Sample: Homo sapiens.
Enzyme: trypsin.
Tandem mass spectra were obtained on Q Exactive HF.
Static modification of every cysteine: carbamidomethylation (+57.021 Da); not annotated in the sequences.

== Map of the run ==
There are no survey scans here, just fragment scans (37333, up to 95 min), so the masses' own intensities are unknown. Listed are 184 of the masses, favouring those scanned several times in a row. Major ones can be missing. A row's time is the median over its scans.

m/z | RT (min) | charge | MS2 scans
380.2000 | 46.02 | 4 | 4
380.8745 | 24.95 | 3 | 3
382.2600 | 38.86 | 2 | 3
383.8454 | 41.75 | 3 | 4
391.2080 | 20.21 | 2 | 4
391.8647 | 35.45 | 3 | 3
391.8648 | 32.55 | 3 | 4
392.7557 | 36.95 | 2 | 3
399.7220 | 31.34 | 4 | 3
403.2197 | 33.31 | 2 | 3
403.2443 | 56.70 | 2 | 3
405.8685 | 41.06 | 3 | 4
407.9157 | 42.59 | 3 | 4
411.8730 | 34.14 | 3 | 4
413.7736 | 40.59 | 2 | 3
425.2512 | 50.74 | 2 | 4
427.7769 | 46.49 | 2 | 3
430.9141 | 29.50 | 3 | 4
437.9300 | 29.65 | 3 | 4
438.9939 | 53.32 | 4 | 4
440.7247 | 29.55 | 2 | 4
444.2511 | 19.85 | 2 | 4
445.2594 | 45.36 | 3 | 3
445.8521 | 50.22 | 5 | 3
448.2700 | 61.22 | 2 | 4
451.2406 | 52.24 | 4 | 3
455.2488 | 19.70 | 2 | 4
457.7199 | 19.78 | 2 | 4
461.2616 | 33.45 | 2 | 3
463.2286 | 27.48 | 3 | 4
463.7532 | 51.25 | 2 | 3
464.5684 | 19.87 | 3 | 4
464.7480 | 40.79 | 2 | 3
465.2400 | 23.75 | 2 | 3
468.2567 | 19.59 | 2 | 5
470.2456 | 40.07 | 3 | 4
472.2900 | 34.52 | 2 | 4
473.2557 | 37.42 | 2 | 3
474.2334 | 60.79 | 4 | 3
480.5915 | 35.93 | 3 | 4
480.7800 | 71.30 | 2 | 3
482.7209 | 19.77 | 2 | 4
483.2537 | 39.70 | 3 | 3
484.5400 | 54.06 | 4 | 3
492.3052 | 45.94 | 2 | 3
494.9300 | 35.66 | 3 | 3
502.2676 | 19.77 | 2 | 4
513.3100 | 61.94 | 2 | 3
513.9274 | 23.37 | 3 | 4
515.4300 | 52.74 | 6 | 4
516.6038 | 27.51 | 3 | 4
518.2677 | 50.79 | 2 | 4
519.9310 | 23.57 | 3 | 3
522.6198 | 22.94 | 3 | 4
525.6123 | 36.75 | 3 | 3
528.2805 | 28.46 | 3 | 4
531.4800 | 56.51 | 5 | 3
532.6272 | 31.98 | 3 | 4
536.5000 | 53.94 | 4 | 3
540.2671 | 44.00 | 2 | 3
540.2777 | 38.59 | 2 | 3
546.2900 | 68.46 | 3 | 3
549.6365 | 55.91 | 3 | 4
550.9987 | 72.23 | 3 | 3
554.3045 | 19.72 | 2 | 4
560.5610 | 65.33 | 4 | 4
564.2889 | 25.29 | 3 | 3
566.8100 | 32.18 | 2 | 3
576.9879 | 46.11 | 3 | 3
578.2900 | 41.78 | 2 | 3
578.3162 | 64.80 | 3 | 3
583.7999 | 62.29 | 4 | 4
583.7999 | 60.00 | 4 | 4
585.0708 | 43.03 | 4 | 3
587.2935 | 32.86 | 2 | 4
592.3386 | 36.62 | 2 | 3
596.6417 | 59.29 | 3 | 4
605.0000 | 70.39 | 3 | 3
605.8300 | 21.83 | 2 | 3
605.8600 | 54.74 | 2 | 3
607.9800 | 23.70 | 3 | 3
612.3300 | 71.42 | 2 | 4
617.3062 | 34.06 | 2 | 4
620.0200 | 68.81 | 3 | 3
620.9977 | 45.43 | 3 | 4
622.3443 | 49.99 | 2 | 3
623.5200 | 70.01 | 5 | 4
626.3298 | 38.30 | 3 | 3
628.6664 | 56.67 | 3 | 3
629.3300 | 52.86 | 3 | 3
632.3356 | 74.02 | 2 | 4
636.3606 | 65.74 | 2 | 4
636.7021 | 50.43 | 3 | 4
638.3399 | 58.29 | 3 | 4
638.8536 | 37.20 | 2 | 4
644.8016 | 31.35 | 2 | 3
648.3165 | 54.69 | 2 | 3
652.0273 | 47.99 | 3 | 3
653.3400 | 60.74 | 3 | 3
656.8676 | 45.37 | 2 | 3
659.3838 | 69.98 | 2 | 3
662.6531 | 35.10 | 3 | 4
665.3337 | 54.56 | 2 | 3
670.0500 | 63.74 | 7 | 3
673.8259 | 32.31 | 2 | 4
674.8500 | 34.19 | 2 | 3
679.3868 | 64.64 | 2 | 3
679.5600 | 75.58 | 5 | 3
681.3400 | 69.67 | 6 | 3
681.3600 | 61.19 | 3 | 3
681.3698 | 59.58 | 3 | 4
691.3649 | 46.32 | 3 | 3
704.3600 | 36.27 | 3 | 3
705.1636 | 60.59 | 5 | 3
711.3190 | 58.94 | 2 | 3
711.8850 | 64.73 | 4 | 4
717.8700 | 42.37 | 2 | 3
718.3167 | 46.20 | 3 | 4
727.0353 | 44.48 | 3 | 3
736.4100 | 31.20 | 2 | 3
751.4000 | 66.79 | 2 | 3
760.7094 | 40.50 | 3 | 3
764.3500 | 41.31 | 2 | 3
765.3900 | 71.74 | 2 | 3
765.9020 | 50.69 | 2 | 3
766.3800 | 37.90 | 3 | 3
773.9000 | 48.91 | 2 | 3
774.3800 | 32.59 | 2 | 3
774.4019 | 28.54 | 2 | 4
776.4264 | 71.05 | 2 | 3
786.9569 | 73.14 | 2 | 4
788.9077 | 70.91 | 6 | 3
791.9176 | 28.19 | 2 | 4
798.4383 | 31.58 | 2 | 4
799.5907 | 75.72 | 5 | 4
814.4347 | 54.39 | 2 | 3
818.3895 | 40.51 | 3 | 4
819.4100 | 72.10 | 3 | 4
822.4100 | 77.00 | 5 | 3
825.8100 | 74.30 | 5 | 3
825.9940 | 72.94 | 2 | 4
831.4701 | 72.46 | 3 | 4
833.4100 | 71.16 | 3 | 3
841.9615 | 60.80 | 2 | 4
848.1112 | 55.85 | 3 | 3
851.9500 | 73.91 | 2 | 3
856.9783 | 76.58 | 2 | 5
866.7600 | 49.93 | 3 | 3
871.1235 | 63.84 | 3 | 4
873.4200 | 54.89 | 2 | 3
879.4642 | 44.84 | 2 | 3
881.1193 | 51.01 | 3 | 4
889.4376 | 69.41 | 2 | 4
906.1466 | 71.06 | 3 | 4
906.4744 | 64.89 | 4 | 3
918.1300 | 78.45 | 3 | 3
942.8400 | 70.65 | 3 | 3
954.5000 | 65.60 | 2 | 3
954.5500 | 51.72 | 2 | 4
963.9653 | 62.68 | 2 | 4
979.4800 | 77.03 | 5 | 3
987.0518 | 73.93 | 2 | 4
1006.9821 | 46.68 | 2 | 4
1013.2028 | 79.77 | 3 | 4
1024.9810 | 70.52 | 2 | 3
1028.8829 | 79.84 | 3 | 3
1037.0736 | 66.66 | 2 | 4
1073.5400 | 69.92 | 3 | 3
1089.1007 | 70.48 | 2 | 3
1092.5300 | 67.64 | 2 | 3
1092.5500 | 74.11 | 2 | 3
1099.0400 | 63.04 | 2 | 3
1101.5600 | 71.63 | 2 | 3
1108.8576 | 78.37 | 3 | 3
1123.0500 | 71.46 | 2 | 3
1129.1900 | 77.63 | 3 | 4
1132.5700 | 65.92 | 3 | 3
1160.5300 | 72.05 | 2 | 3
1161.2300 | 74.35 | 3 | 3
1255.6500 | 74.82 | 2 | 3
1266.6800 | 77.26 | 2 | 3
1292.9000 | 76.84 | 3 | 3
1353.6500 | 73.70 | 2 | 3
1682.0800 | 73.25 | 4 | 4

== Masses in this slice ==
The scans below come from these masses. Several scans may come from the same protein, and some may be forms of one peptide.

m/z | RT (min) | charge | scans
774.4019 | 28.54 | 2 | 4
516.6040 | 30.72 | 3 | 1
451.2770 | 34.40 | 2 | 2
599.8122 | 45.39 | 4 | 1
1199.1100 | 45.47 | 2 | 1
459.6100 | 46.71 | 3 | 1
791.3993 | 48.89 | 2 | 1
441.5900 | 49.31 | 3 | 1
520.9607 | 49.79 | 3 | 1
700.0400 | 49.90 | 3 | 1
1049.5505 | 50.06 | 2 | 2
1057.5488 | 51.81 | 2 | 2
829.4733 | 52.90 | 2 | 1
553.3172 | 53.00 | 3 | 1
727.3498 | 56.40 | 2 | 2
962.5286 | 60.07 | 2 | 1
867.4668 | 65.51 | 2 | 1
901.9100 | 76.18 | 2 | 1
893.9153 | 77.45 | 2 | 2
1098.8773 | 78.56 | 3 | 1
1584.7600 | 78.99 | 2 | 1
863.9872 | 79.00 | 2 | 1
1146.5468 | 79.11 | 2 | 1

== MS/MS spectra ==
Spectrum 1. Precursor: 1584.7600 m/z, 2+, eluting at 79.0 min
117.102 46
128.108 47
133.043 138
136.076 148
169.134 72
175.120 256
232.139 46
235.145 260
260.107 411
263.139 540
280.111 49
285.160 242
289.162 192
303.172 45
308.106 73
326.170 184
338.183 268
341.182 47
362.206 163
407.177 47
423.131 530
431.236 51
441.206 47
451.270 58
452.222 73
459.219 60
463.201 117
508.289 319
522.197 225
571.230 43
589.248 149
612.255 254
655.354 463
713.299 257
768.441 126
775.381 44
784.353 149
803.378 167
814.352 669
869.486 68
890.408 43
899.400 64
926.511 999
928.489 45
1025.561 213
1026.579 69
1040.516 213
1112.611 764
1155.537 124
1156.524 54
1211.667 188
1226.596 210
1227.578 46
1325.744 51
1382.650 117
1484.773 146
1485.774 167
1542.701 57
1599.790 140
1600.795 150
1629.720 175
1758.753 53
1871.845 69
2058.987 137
Possible sequences: {"YVVCFDPLDGSSN(deam)IDCLVSVGTIFGIYR selected as M+1": 0.80, "YVVCFDPLDGSSNIDCLVSVGTIFGIYR selected as M+2": 0.10}
Deamidation and a 13C precursor both add about 1 Da.
From: Fructose-1,6-bisphosphatase 1 (FBP1, P09467)
Peaks accounted for, assuming the first:
y1 175.120
y2 338.183
y3 451.270
y4 508.289
y5 655.354
y6 768.441
y7 869.486
y8 926.511
y9 1025.561
y10 1112.611
y11 1211.667
y13 1484.773
y19 2058.987
b2 263.139
b3 362.206
a2 235.145
int. VC 260.107
int. CF-CO 280.111
int. CF 308.106
int. DPL 326.170
int. VCF 407.177
int. CFD 423.131
int. VCFD 522.197
imm(C(cam)) 133.043
imm(Y) 136.076
y13 isotope 1485.774

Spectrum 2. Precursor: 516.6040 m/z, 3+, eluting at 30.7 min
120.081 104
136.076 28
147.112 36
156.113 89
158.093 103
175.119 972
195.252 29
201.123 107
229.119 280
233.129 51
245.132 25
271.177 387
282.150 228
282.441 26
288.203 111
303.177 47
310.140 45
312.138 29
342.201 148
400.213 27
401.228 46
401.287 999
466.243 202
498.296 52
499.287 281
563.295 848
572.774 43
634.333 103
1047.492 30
Possible sequences: {"KKFPPDNSAPYGAR": 0.99}
From: Fructose-1,6-bisphosphatase 1 (FBP1, P09467)
Peaks accounted for:
y1 175.119
y3 303.177
y4 466.243
y5 563.295
y5^2+ 282.150
y6 634.333
y10 1047.492
y11^2+ 572.774
y1-NH3 158.093
int. PPD 310.140
imm(F) 120.081
imm(Y) 136.076

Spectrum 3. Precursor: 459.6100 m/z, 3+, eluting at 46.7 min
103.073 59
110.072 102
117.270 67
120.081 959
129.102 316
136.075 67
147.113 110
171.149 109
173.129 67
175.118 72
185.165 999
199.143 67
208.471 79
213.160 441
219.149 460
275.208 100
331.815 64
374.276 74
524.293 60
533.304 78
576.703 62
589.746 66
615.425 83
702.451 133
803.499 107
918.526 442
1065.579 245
Possible sequences: {"LVVFDTSLQVKK": 0.99}
From: 5'-AMP-activated protein kinase subunit gamma-1 (PRKAG1, P54619)
Peaks accounted for:
y1 147.113
y2 275.208
y3 374.276
y5 615.425
y6 702.451
y7 803.499
y8 918.526
y9^2+ 533.304
b2 213.160
y1-H2O 129.102
y9-H2O^2+ 524.293
a2 185.165
int. VV-CO 171.149
int. VV 199.143
imm(F) 120.081

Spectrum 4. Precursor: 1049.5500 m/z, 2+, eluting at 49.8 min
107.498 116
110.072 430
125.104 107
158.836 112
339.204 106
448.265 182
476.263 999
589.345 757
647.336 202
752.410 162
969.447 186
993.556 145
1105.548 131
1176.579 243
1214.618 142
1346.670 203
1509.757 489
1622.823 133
Possible sequences: {"(+26)-AGIAHLYGIAGSTNVTGDQVK": 0.35}
From: Fructose-1,6-bisphosphatase 1 (FBP1, P09467), if the peptide is right
Peaks accounted for:
y6 647.336
y11 1105.548
y12 1176.579
y14 1346.670
y15 1509.757
y16 1622.823
b4 339.204
b5 476.263
b6 589.345
b7 752.410
b10 993.556
a5 448.265
imm(H) 110.072

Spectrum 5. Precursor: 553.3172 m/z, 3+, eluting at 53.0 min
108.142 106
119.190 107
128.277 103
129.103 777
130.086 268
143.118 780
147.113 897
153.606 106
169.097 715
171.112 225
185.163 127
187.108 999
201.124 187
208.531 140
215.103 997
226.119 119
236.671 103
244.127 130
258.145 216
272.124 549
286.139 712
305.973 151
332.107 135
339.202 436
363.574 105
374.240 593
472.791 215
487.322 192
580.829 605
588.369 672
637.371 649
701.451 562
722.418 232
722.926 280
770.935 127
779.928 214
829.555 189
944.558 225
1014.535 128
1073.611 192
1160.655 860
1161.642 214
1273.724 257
Possible sequences: {"VDGILSEDKLTIGGIK": 0.99}
From: Napsin-A (NAPSA, O96009)
Peaks accounted for:
y1 147.113
y4 374.240
y5 487.322
y6 588.369
y7 701.451
y8 829.555
y9^2+ 472.791
y10 1073.611
y11 1160.655
y11^2+ 580.829
y12 1273.724
y12^2+ 637.371
y14^2+ 722.418
y15^2+ 779.928
b2 215.103
b3 272.124
y1-H2O 129.103
y1-NH3 130.086
y15-H2O^2+ 770.935
a2 187.108
a3 244.127
int. GI-CO 143.118
int. GI 171.112
int. LS 201.124
int. DGI 286.139
int. SED 332.107
y14^2+ isotope 722.926

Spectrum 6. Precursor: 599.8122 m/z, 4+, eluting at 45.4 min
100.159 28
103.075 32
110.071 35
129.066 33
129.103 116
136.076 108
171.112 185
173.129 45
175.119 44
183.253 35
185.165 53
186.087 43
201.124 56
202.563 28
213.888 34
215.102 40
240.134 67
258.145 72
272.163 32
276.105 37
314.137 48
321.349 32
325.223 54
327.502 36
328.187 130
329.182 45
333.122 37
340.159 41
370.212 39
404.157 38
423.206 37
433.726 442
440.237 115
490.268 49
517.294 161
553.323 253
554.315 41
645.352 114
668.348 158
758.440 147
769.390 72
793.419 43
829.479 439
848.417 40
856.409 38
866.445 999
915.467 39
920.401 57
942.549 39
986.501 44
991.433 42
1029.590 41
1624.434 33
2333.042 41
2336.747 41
Possible sequences: {"AGGM(ox)ATTGKEAVLDVIPTDIHQR": 0.99}
From: Fructose-1,6-bisphosphatase 1 (FBP1, P09467)
Peaks accounted for:
y1 175.119
y3 440.237
y4 553.323
y5 668.348
y6 769.390
y7 866.445
y7^2+ 433.726
y8^2+ 490.268
b2 129.066
b3 186.087
b4 333.122
b5 404.157
b10 920.401
b11 991.433
y3-NH3 423.206
y11-NH3^2+ 645.352
b5-CH4SO 340.159
b10-CH4SO 856.409
int. AV 171.112
int. DV 215.102
int. KE-H2O 240.134
int. KE 258.145
int. VLD 328.187
int. KEA 329.182
imm(H) 110.071

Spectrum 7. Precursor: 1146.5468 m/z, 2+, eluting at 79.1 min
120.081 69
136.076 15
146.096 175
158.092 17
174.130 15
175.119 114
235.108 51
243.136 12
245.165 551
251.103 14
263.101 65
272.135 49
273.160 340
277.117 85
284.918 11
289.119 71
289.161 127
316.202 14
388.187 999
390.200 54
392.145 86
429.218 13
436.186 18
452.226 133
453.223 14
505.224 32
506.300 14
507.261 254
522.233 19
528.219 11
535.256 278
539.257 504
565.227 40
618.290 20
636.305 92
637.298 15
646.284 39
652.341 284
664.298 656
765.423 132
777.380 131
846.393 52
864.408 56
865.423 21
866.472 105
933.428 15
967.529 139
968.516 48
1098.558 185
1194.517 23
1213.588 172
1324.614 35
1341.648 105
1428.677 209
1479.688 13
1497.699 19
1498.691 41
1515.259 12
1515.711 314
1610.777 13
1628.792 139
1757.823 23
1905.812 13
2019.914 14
Possible sequences: {"(+26)-VFDFELSSQDMTTLLSYNR": 0.85}
From: Aldo-keto reductase family 1 member B1 (AKR1B1, P15121)
Peaks accounted for:
y1 175.119
y2 289.161
y3 452.226
y4 539.257
y5 652.341
y6 765.423
y7 866.472
y8 967.529
y9 1098.558
y10 1213.588
y11 1341.648
y12 1428.677
y13 1515.711
y14 1628.792
y15 1757.823
b2 273.160
b3 388.187
b4 535.256
b5 664.298
b6 777.380
b7 864.408
y1-NH3 158.092
y2-NH3 272.135
y4-NH3 522.233
y11-NH3 1324.614
y13-H2O 1497.699
y13-NH3 1498.691
y14-H2O 1610.777
b5-H2O 646.284
b8-H2O 933.428
a2 245.165
a4 507.261
a5 636.305
int. FD-CO 235.108
int. EL 243.136
int. SY 251.103
int. FD 263.101
int. FE 277.117
int. FEL 390.200
int. DFE 392.145
imm(F) 120.081
imm(Y) 136.076

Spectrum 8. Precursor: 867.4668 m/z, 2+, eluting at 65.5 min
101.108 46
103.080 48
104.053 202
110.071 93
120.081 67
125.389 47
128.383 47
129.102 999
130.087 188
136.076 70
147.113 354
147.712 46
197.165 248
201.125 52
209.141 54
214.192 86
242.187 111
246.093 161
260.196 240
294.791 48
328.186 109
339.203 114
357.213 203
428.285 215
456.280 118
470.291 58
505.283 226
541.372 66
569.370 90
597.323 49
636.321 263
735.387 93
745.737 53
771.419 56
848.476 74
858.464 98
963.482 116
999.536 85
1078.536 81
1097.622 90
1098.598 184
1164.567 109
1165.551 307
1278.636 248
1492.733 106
Possible sequences: {"KLDVLSN(deam)DLVMNMLK": 0.99}
From: Fructose-1,6-bisphosphatase 1 (FBP1, P09467)
Peaks accounted for:
y1 147.113
y2 260.196
y4 505.283
y5 636.321
y6 735.387
y7 848.476
y8 963.482
y9 1078.536
y10 1165.551
y11 1278.636
y13 1492.733
b2 242.187
b3 357.213
b4 456.280
b5 569.370
b7 771.419
b9 999.536
b10 1098.598
y1-H2O 129.102
y1-NH3 130.087
b3-H2O 339.203
a1 101.108
a2 214.192
a4 428.285
a5 541.372
precursor-H2O^2+ 858.464
int. LS 201.125
int. LDV 328.186
imm(M) 104.053

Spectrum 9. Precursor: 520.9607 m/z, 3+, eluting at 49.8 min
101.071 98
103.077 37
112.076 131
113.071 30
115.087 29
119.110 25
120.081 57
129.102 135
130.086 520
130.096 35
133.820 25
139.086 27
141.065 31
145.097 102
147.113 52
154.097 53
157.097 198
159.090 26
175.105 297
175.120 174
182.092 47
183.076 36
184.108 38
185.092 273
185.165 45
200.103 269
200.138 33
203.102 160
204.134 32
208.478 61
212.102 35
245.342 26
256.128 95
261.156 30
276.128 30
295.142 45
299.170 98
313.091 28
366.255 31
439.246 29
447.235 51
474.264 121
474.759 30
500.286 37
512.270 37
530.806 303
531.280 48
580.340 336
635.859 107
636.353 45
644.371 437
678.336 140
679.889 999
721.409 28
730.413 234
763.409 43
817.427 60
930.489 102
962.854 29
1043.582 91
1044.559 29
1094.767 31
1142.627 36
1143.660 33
Possible sequences: {"TTAQVLIRFPMQR": 0.99}
From: Aldo-keto reductase family 1 member B1 (AKR1B1, P15121)
Peaks accounted for:
y1 175.120
y5 678.336
y7^2+ 474.264
y8^2+ 530.806
y9^2+ 580.340
y10^2+ 644.371
y11^2+ 679.889
y12^2+ 730.413
b2 203.102
y7-NH3 930.489
y8-NH3 1043.582
y10-NH3^2+ 635.859
y12-H2O^2+ 721.409
b2-H2O 185.092
b3-H2O 256.128
a2 175.105
int. AQ 200.103
int. AQV 299.170
imm(Q) 101.071
imm(F) 120.081

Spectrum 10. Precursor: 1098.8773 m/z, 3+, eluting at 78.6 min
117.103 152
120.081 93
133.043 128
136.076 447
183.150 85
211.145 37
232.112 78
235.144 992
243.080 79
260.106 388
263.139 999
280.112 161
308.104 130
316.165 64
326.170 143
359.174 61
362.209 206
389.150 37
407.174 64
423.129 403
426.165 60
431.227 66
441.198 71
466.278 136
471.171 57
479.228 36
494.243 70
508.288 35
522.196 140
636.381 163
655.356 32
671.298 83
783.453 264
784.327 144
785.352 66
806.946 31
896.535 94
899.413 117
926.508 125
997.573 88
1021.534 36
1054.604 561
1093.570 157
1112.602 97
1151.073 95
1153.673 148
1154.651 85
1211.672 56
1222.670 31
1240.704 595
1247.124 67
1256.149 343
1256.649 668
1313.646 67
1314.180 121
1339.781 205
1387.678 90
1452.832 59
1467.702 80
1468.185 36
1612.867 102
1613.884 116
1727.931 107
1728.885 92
Possible sequences: {"YVVCFDPLDGSSNIDCLVSVGTIFGIYRK": 0.99}
From: Fructose-1,6-bisphosphatase 1 (FBP1, P09467)
Peaks accounted for:
y3 466.278
y5 636.381
y6 783.453
y7 896.535
y8 997.573
y9 1054.604
y10 1153.673
y11 1240.704
y12 1339.781
y13 1452.832
y14 1612.867
y14^2+ 806.946
y15 1727.931
y18^2+ 1021.534
y20^2+ 1093.570
y21^2+ 1151.073
y23^2+ 1256.149
y24^2+ 1313.646
b2 263.139
b3 362.209
b6 784.327
y23-H2O^2+ 1247.124
a2 235.144
int. PL-CO 183.150
int. PL 211.145
int. VC-CO 232.112
int. VC 260.106
int. CF-CO 280.112
int. CF 308.104
int. DPL 326.170
int. VVC 359.174
int. IDC 389.150
int. VCF 407.174
int. DPLD 441.198
imm(F) 120.081
imm(C(cam)) 133.043
imm(Y) 136.076
y23^2+ isotope 1256.649

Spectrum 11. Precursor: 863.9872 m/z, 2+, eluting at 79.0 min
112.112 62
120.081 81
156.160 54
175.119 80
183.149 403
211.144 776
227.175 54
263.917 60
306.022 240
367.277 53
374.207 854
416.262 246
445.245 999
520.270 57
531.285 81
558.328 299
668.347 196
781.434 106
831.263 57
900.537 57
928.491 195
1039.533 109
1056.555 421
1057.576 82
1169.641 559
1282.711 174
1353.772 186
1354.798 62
Possible sequences: {"(+26)-LAYAIIQFLHDQLR": 0.90}
From: Small glutamine-rich tetratricopeptide repeat-containing protein alpha (SGTA, O43765)
Peaks accounted for:
y1 175.119
y3 416.262
y4 531.285
y5 668.347
y6 781.434
y7 928.491
y8 1056.555
y9 1169.641
y10 1282.711
y11 1353.772
b2 211.144
b3 374.207
b4 445.245
b5 558.328
y8-NH3 1039.533
y8-NH3^2+ 520.270
a1 112.112
a2 183.149
int. II 227.175
imm(F) 120.081

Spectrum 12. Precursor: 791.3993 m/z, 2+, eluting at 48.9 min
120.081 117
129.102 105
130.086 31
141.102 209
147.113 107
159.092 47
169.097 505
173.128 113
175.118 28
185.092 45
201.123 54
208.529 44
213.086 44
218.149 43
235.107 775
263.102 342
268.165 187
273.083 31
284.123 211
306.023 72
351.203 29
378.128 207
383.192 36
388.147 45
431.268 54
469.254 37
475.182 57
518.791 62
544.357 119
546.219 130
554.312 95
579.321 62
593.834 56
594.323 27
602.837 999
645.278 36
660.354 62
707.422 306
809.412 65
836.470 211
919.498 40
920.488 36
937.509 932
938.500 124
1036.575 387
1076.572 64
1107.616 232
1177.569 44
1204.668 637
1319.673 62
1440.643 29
Possible sequences: {"DFDPAVTEYIQRK": 0.99}
From: Fructose-1,6-bisphosphatase 1 (FBP1, P09467)
Peaks accounted for:
y1 147.113
y3 431.268
y4 544.357
y5 707.422
y6 836.470
y7 937.509
y7^2+ 469.254
y8 1036.575
y8^2+ 518.791
y9 1107.616
y9^2+ 554.312
y10 1204.668
y10^2+ 602.837
y11^2+ 660.354
b2 263.102
b3 378.128
b4 475.182
b5 546.219
b6 645.278
y1-H2O 129.102
y1-NH3 130.086
y7-H2O 919.498
y7-NH3 920.488
y10-H2O^2+ 593.834
y10-NH3^2+ 594.323
a2 235.107
int. PA-CO 141.102
int. PA 169.097
int. VT-CO 173.128
int. DP-CO 185.092
int. VT 201.123
int. DP 213.086
int. PAV 268.165
int. DPA 284.123
int. DPAV 383.192
imm(F) 120.081

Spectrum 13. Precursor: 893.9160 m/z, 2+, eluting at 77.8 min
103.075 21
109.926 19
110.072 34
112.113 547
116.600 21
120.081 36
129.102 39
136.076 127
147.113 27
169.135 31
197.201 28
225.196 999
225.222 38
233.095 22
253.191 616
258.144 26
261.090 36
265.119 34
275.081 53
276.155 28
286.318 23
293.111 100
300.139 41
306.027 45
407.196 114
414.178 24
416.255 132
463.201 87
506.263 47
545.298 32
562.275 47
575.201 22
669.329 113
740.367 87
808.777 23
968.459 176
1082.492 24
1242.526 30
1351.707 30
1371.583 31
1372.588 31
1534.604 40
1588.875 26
Possible sequences: {"(+26)-LLYECNPMAYVMEK": 0.90}
From: Fructose-1,6-bisphosphatase 1 (FBP1, P09467)
Peaks accounted for:
y1 147.113
y2 276.155
y3 407.196
y4 506.263
y5 669.329
y6 740.367
y8 968.459
y9 1082.492
y10 1242.526
y11 1371.583
b2 253.191
b3 416.255
b4 545.298
y1-H2O 129.102
y2-H2O 258.144
a1 112.113
a2 225.196
int. ME-CO 233.095
int. ME 261.090
int. YE-CO 265.119
int. CN 275.081
int. YE 293.111
int. PMA 300.139
int. NPMA 414.178
int. PMAY 463.201
imm(Y) 136.076
y11 isotope 1372.588

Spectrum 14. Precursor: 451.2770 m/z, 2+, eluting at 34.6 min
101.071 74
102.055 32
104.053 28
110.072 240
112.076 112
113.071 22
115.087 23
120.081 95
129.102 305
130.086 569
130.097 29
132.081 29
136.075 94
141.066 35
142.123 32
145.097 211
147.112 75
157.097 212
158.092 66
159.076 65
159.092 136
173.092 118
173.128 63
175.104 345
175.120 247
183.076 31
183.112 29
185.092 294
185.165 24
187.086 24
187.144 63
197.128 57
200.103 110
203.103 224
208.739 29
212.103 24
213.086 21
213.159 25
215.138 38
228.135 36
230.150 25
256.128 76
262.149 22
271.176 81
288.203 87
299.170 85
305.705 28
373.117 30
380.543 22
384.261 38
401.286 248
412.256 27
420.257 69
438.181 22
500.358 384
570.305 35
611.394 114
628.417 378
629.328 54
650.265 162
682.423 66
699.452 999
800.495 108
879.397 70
Possible sequences: {"TTAQVLIR": 0.99}
From: Aldo-keto reductase family 1 member B1 (AKR1B1, P15121) (or a close relative)
Peaks accounted for:
y1 175.120
y2 288.203
y3 401.286
y4 500.358
y5 628.417
y6 699.452
y7 800.495
b2 203.103
y1-NH3 158.092
y2-NH3 271.176
y3-NH3 384.261
y5-NH3 611.394
y6-NH3 682.423
b2-H2O 185.092
b3-H2O 256.128
a2 175.104
int. TA-CO 145.097
int. TA 173.092
int. VL-CO 185.165
int. AQ 200.103
int. VL 213.159
int. QV 228.135
int. AQV 299.170
int. AQVL 412.256
imm(Q) 101.071

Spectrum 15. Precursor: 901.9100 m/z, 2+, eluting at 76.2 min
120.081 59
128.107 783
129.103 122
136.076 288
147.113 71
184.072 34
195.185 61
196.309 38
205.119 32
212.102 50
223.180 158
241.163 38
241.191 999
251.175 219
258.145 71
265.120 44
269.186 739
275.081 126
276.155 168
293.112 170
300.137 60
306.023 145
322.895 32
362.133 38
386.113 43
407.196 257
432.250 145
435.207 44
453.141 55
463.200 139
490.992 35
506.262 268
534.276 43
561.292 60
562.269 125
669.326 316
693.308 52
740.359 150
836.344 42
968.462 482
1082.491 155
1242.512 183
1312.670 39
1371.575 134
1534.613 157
Against scan 13, this peptide measures about 15.99 Da heavier. Shared peaks include that scan's y3, y4, y5, y6, y8, y9, y10 and y11. Shifted by that mass: that scan's b2 to 269.186, b3 to 432.250, b4 to 561.292.
Possible sequences: {"(ac)-LLYECNPMAYVMEK": 0.80}
From: Fructose-1,6-bisphosphatase 1 (FBP1, P09467), if the peptide is right
Peaks accounted for:
y1 147.113
y2 276.155
y3 407.196
y4 506.262
y5 669.326
y6 740.359
y8 968.462
y9 1082.491
y10 1242.512
y11 1371.575
y12 1534.613
b2 269.186
b3 432.250
b4 561.292
y1-H2O 129.103
y2-H2O 258.145
b2-H2O 251.175
a1 128.107
a2 241.191
int. NP 212.102
int. YE-CO 265.120
int. CN 275.081
int. YE 293.112
int. PMA 300.137
int. YEC 453.141
int. PMAY 463.200
int. PMAYV 562.269
int. PMAYVM 693.308
imm(Y) 136.076

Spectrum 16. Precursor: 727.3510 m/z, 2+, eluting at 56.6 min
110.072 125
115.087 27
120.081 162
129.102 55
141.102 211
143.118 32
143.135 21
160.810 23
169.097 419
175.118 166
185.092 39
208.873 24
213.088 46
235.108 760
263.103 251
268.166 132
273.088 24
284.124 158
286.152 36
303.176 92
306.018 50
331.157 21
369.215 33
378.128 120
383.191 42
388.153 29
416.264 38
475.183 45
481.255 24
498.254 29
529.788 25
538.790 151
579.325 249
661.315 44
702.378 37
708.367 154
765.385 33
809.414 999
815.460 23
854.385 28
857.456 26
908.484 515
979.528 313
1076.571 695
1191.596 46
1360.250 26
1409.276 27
Compared with scan 12, this peptide measures about 128.10 Da lighter. Shared peaks include that scan's b2, b3 and b4. Moved by the same mass: scan 12's y3 to 303.176 (y2 here), y4 to 416.264 (y3 here), y5 to 579.325 (y4 here), y6 to 708.367 (y5 here), y7 to 809.414 (y6 here).
Possible sequences: {"DFDPAVTEYIQR": 0.99}
From: Fructose-1,6-bisphosphatase 1 (FBP1, P09467)
Peaks accounted for:
y1 175.118
y2 303.176
y3 416.264
y4 579.325
y5 708.367
y6 809.414
y7 908.484
y8 979.528
y9 1076.571
y9^2+ 538.790
y10 1191.596
b2 263.103
b3 378.128
b4 475.183
y2-NH3 286.152
y8-H2O^2+ 481.255
y9-H2O^2+ 529.788
y11-NH3^2+ 661.315
a2 235.108
int. PA-CO 141.102
int. PA 169.097
int. DP-CO 185.092
int. DP 213.088
int. PAV 268.166
int. DPA 284.124
int. PAVT 369.215
int. DPAV 383.191
int. PAVTE 498.254
imm(F) 120.081

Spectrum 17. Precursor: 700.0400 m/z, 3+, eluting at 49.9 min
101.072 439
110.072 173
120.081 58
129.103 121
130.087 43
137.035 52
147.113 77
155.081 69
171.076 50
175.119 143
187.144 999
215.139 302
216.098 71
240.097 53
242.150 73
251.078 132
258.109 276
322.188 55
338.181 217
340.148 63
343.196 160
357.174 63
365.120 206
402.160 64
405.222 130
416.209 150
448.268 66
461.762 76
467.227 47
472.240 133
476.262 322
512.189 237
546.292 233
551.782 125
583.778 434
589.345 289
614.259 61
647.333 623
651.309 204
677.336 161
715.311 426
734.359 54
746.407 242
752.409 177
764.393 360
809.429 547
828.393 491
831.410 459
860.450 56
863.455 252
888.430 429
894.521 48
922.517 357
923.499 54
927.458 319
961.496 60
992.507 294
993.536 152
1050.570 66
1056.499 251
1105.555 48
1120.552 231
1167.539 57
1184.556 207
Possible sequences: {"(+26)-AGIAHLYGIAGSTNVTGDQVK": 0.60}
From: Fructose-1,6-bisphosphatase 1 (FBP1, P09467), if the peptide is right
Peaks accounted for:
y1 147.113
y5 546.292
y6 647.333
y7 746.407
y8 860.450
y9 961.496
y11 1105.555
b2 155.081
b5 476.262
b6 589.345
b7 752.409
b8 809.429
b8^2+ 405.222
b9 922.517
b9^2+ 461.762
b10 993.536
b11 1050.570
y1-H2O 129.103
y1-NH3 130.087
y4-NH3 472.240
y20-NH3^2+ 992.507
a5 448.268
a9 894.521
int. AGS 216.098
int. GIA 242.150
int. IAH 322.188
int. TGDQ 402.160
imm(Q) 101.072
imm(H) 110.072

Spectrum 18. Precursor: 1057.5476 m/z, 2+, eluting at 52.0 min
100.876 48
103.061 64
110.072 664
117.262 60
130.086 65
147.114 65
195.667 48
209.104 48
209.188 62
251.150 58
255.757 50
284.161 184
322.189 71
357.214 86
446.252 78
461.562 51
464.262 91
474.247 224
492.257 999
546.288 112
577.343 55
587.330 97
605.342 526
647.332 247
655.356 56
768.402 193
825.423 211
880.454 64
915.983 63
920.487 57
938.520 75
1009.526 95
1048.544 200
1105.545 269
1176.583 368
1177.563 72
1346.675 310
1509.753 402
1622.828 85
Possible sequences: {"(ac)-AGIAHLYGIAGSTNVTGDQVK": 0.90}
From: Fructose-1,6-bisphosphatase 1 (FBP1, P09467)
Peaks accounted for:
y1 147.114
y5 546.288
y6 647.332
y10 1048.544
y11 1105.545
y12 1176.583
y14 1346.675
y15 1509.753
y16 1622.828
y17^2+ 880.454
y18^2+ 915.983
b3 284.161
b5 492.257
b6 605.342
b7 768.402
b8 825.423
b9 938.520
y1-NH3 130.086
y3-NH3 357.214
b5-H2O 474.247
b6-H2O 587.330
b9-H2O 920.487
a5 464.262
a6 577.343
int. AH 209.104
int. HL 251.150
int. IAH 322.189
imm(H) 110.072

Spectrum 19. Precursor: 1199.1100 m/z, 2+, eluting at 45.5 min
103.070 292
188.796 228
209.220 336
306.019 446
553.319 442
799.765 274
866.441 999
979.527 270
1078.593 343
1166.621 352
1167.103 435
Possible sequences: {"AGGM(ox)ATTGKEAVLDVIPTDIHQR selected as M+1": 0.60}
From: Fructose-1,6-bisphosphatase 1 (FBP1, P09467), if the peptide is right
Peaks accounted for:
y4 553.319
y7 866.441
y8 979.527
y9 1078.593
precursor-CH4SO^2+ 1166.621

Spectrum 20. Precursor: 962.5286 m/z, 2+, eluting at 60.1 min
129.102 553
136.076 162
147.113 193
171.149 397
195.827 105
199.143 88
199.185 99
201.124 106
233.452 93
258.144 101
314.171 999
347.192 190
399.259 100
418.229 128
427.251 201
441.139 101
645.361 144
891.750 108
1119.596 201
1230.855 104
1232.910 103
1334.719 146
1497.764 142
Possible sequences: {"VVDIYSKFDVINLAAEK": 0.99}
From: 5'-AMP-activated protein kinase subunit gamma-1 (PRKAG1, P54619) (or a close relative)
Peaks accounted for:
y1 147.113
y3 347.192
y4 418.229
y6 645.361
y10 1119.596
y12 1334.719
b2 199.143
b3 314.171
b4 427.251
y1-H2O 129.102
y2-H2O 258.144
a2 171.149
a4 399.259
imm(Y) 136.076

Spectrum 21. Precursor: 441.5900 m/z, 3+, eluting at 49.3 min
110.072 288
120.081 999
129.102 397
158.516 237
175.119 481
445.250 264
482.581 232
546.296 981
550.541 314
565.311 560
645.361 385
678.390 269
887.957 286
Possible sequences: {"KAFFALVTNGVR": 0.90}
From: 5'-AMP-activated protein kinase subunit gamma-1 (PRKAG1, P54619)
Peaks accounted for:
y1 175.119
y4 445.250
y5 546.296
y6 645.361
b5 565.311
b6 678.390
imm(F) 120.081

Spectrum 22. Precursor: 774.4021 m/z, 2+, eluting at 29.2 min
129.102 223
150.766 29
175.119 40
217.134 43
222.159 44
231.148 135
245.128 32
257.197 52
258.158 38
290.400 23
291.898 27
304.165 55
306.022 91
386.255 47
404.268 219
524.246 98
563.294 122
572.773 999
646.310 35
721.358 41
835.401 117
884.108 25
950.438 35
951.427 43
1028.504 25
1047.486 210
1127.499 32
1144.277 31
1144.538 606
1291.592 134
Same neutral mass as scan 2, at another charge, but 2 min earlier. Recurring here: that scan's y1, y5, y10 and y11^2+.
Possible sequences: {"KKFPPDNSAPYGAR": 0.99}
From: Fructose-1,6-bisphosphatase 1 (FBP1, P09467)
Peaks accounted for:
y1 175.119
y5 563.294
y7 721.358
y8 835.401
y9 950.438
y10 1047.486
y10^2+ 524.246
y11 1144.538
y11^2+ 572.773
y12 1291.592
y12^2+ 646.310
b2 257.197
b3 404.268
y11-NH3 1127.499
b3-H2O 386.255
int. FP-CO 217.134
int. FP 245.128

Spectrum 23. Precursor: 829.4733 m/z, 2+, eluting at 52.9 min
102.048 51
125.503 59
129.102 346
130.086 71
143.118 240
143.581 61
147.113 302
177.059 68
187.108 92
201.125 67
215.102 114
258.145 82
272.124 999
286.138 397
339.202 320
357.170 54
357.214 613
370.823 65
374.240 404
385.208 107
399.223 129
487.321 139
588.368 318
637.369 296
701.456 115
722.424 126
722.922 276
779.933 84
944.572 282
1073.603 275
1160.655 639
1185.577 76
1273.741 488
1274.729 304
Same neutral mass as scan 5, at another charge and at about the same time. The peaks in common include that scan's y6, y7, y10, y11, y12, y12^2+, y14^2+ and y15^2+.
Possible sequences: {"VDGILSEDKLTIGGIK": 0.99}
From: Napsin-A (NAPSA, O96009)
Peaks accounted for:
y1 147.113
y4 374.240
y5 487.321
y6 588.368
y7 701.456
y9 944.572
y10 1073.603
y11 1160.655
y12 1273.741
y12^2+ 637.369
y14^2+ 722.424
y15^2+ 779.933
b2 215.102
b3 272.124
b4 385.208
y1-H2O 129.102
y1-NH3 130.086
y4-NH3 357.214
a2 187.108
int. LS 201.125
int. DGI 286.138
int. DGIL 399.223

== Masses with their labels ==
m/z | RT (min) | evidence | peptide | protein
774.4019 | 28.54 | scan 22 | KKFPPDNSAPYGAR | FBP1
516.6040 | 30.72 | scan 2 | KKFPPDNSAPYGAR | FBP1
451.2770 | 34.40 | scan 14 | TTAQVLIR | AKR1B1 (or a close relative)
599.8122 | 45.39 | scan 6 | AGGM(ox)ATTGKEAVLDVIPTDIHQR | FBP1
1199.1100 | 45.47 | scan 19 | AGGM(ox)ATTGKEAVLDVIPTDIHQR selected as M+1 (uncertain) | FBP1, if the peptide is right
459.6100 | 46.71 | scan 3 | LVVFDTSLQVKK | PRKAG1
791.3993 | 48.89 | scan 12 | DFDPAVTEYIQRK | FBP1
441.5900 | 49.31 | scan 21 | KAFFALVTNGVR | PRKAG1
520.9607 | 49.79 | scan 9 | TTAQVLIRFPMQR | AKR1B1
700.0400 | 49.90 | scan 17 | (+26)-AGIAHLYGIAGSTNVTGDQVK (uncertain) | FBP1, if the peptide is right
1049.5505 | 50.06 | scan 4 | (+26)-AGIAHLYGIAGSTNVTGDQVK (only a guess) | FBP1, if the peptide is right
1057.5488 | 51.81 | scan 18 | (ac)-AGIAHLYGIAGSTNVTGDQVK | FBP1
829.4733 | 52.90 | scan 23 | VDGILSEDKLTIGGIK | NAPSA
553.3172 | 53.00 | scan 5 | VDGILSEDKLTIGGIK | NAPSA
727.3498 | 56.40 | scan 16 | DFDPAVTEYIQR | FBP1
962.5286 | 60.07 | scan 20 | VVDIYSKFDVINLAAEK | PRKAG1 (or a close relative)
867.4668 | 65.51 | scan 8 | KLDVLSN(deam)DLVMNMLK | FBP1
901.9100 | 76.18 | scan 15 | (ac)-LLYECNPMAYVMEK (uncertain) | FBP1, if the peptide is right
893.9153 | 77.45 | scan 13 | (+26)-LLYECNPMAYVMEK | FBP1
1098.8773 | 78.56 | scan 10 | YVVCFDPLDGSSNIDCLVSVGTIFGIYRK | FBP1
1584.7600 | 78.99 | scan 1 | YVVCFDPLDGSSN(deam)IDCLVSVGTIFGIYR selected as M+1 (uncertain) | FBP1
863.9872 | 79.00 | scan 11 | (+26)-LAYAIIQFLHDQLR | SGTA
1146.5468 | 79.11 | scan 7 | (+26)-VFDFELSSQDMTTLLSYNR | AKR1B1

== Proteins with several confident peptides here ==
- Scans 1, 2, 6, 8, 10, 12, 13, 16, 18 and 22: 9 peptides of Fructose-1,6-bisphosphatase 1 (FBP1, P09467). These scans cover residues 52-87, 114-142, 219-244 and 278-314 of its 338 residues. Scans 4, 15, 17 and 19 may belong here too.
- Scans 3, 20 and 21: 3 peptides of 5'-AMP-activated protein kinase subunit gamma-1 (PRKAG1, P54619). These scans cover residues 48-70 and 237-253 of its 331 residues. 1 of the peptides could also come from a close relative.
- Scans 7, 9 and 14: 3 peptides of Aldo-keto reductase family 1 member B1 (AKR1B1, P15121). These scans cover residues 244-256 and 276-294 of its 316 residues. 1 of the peptides could also come from a close relative.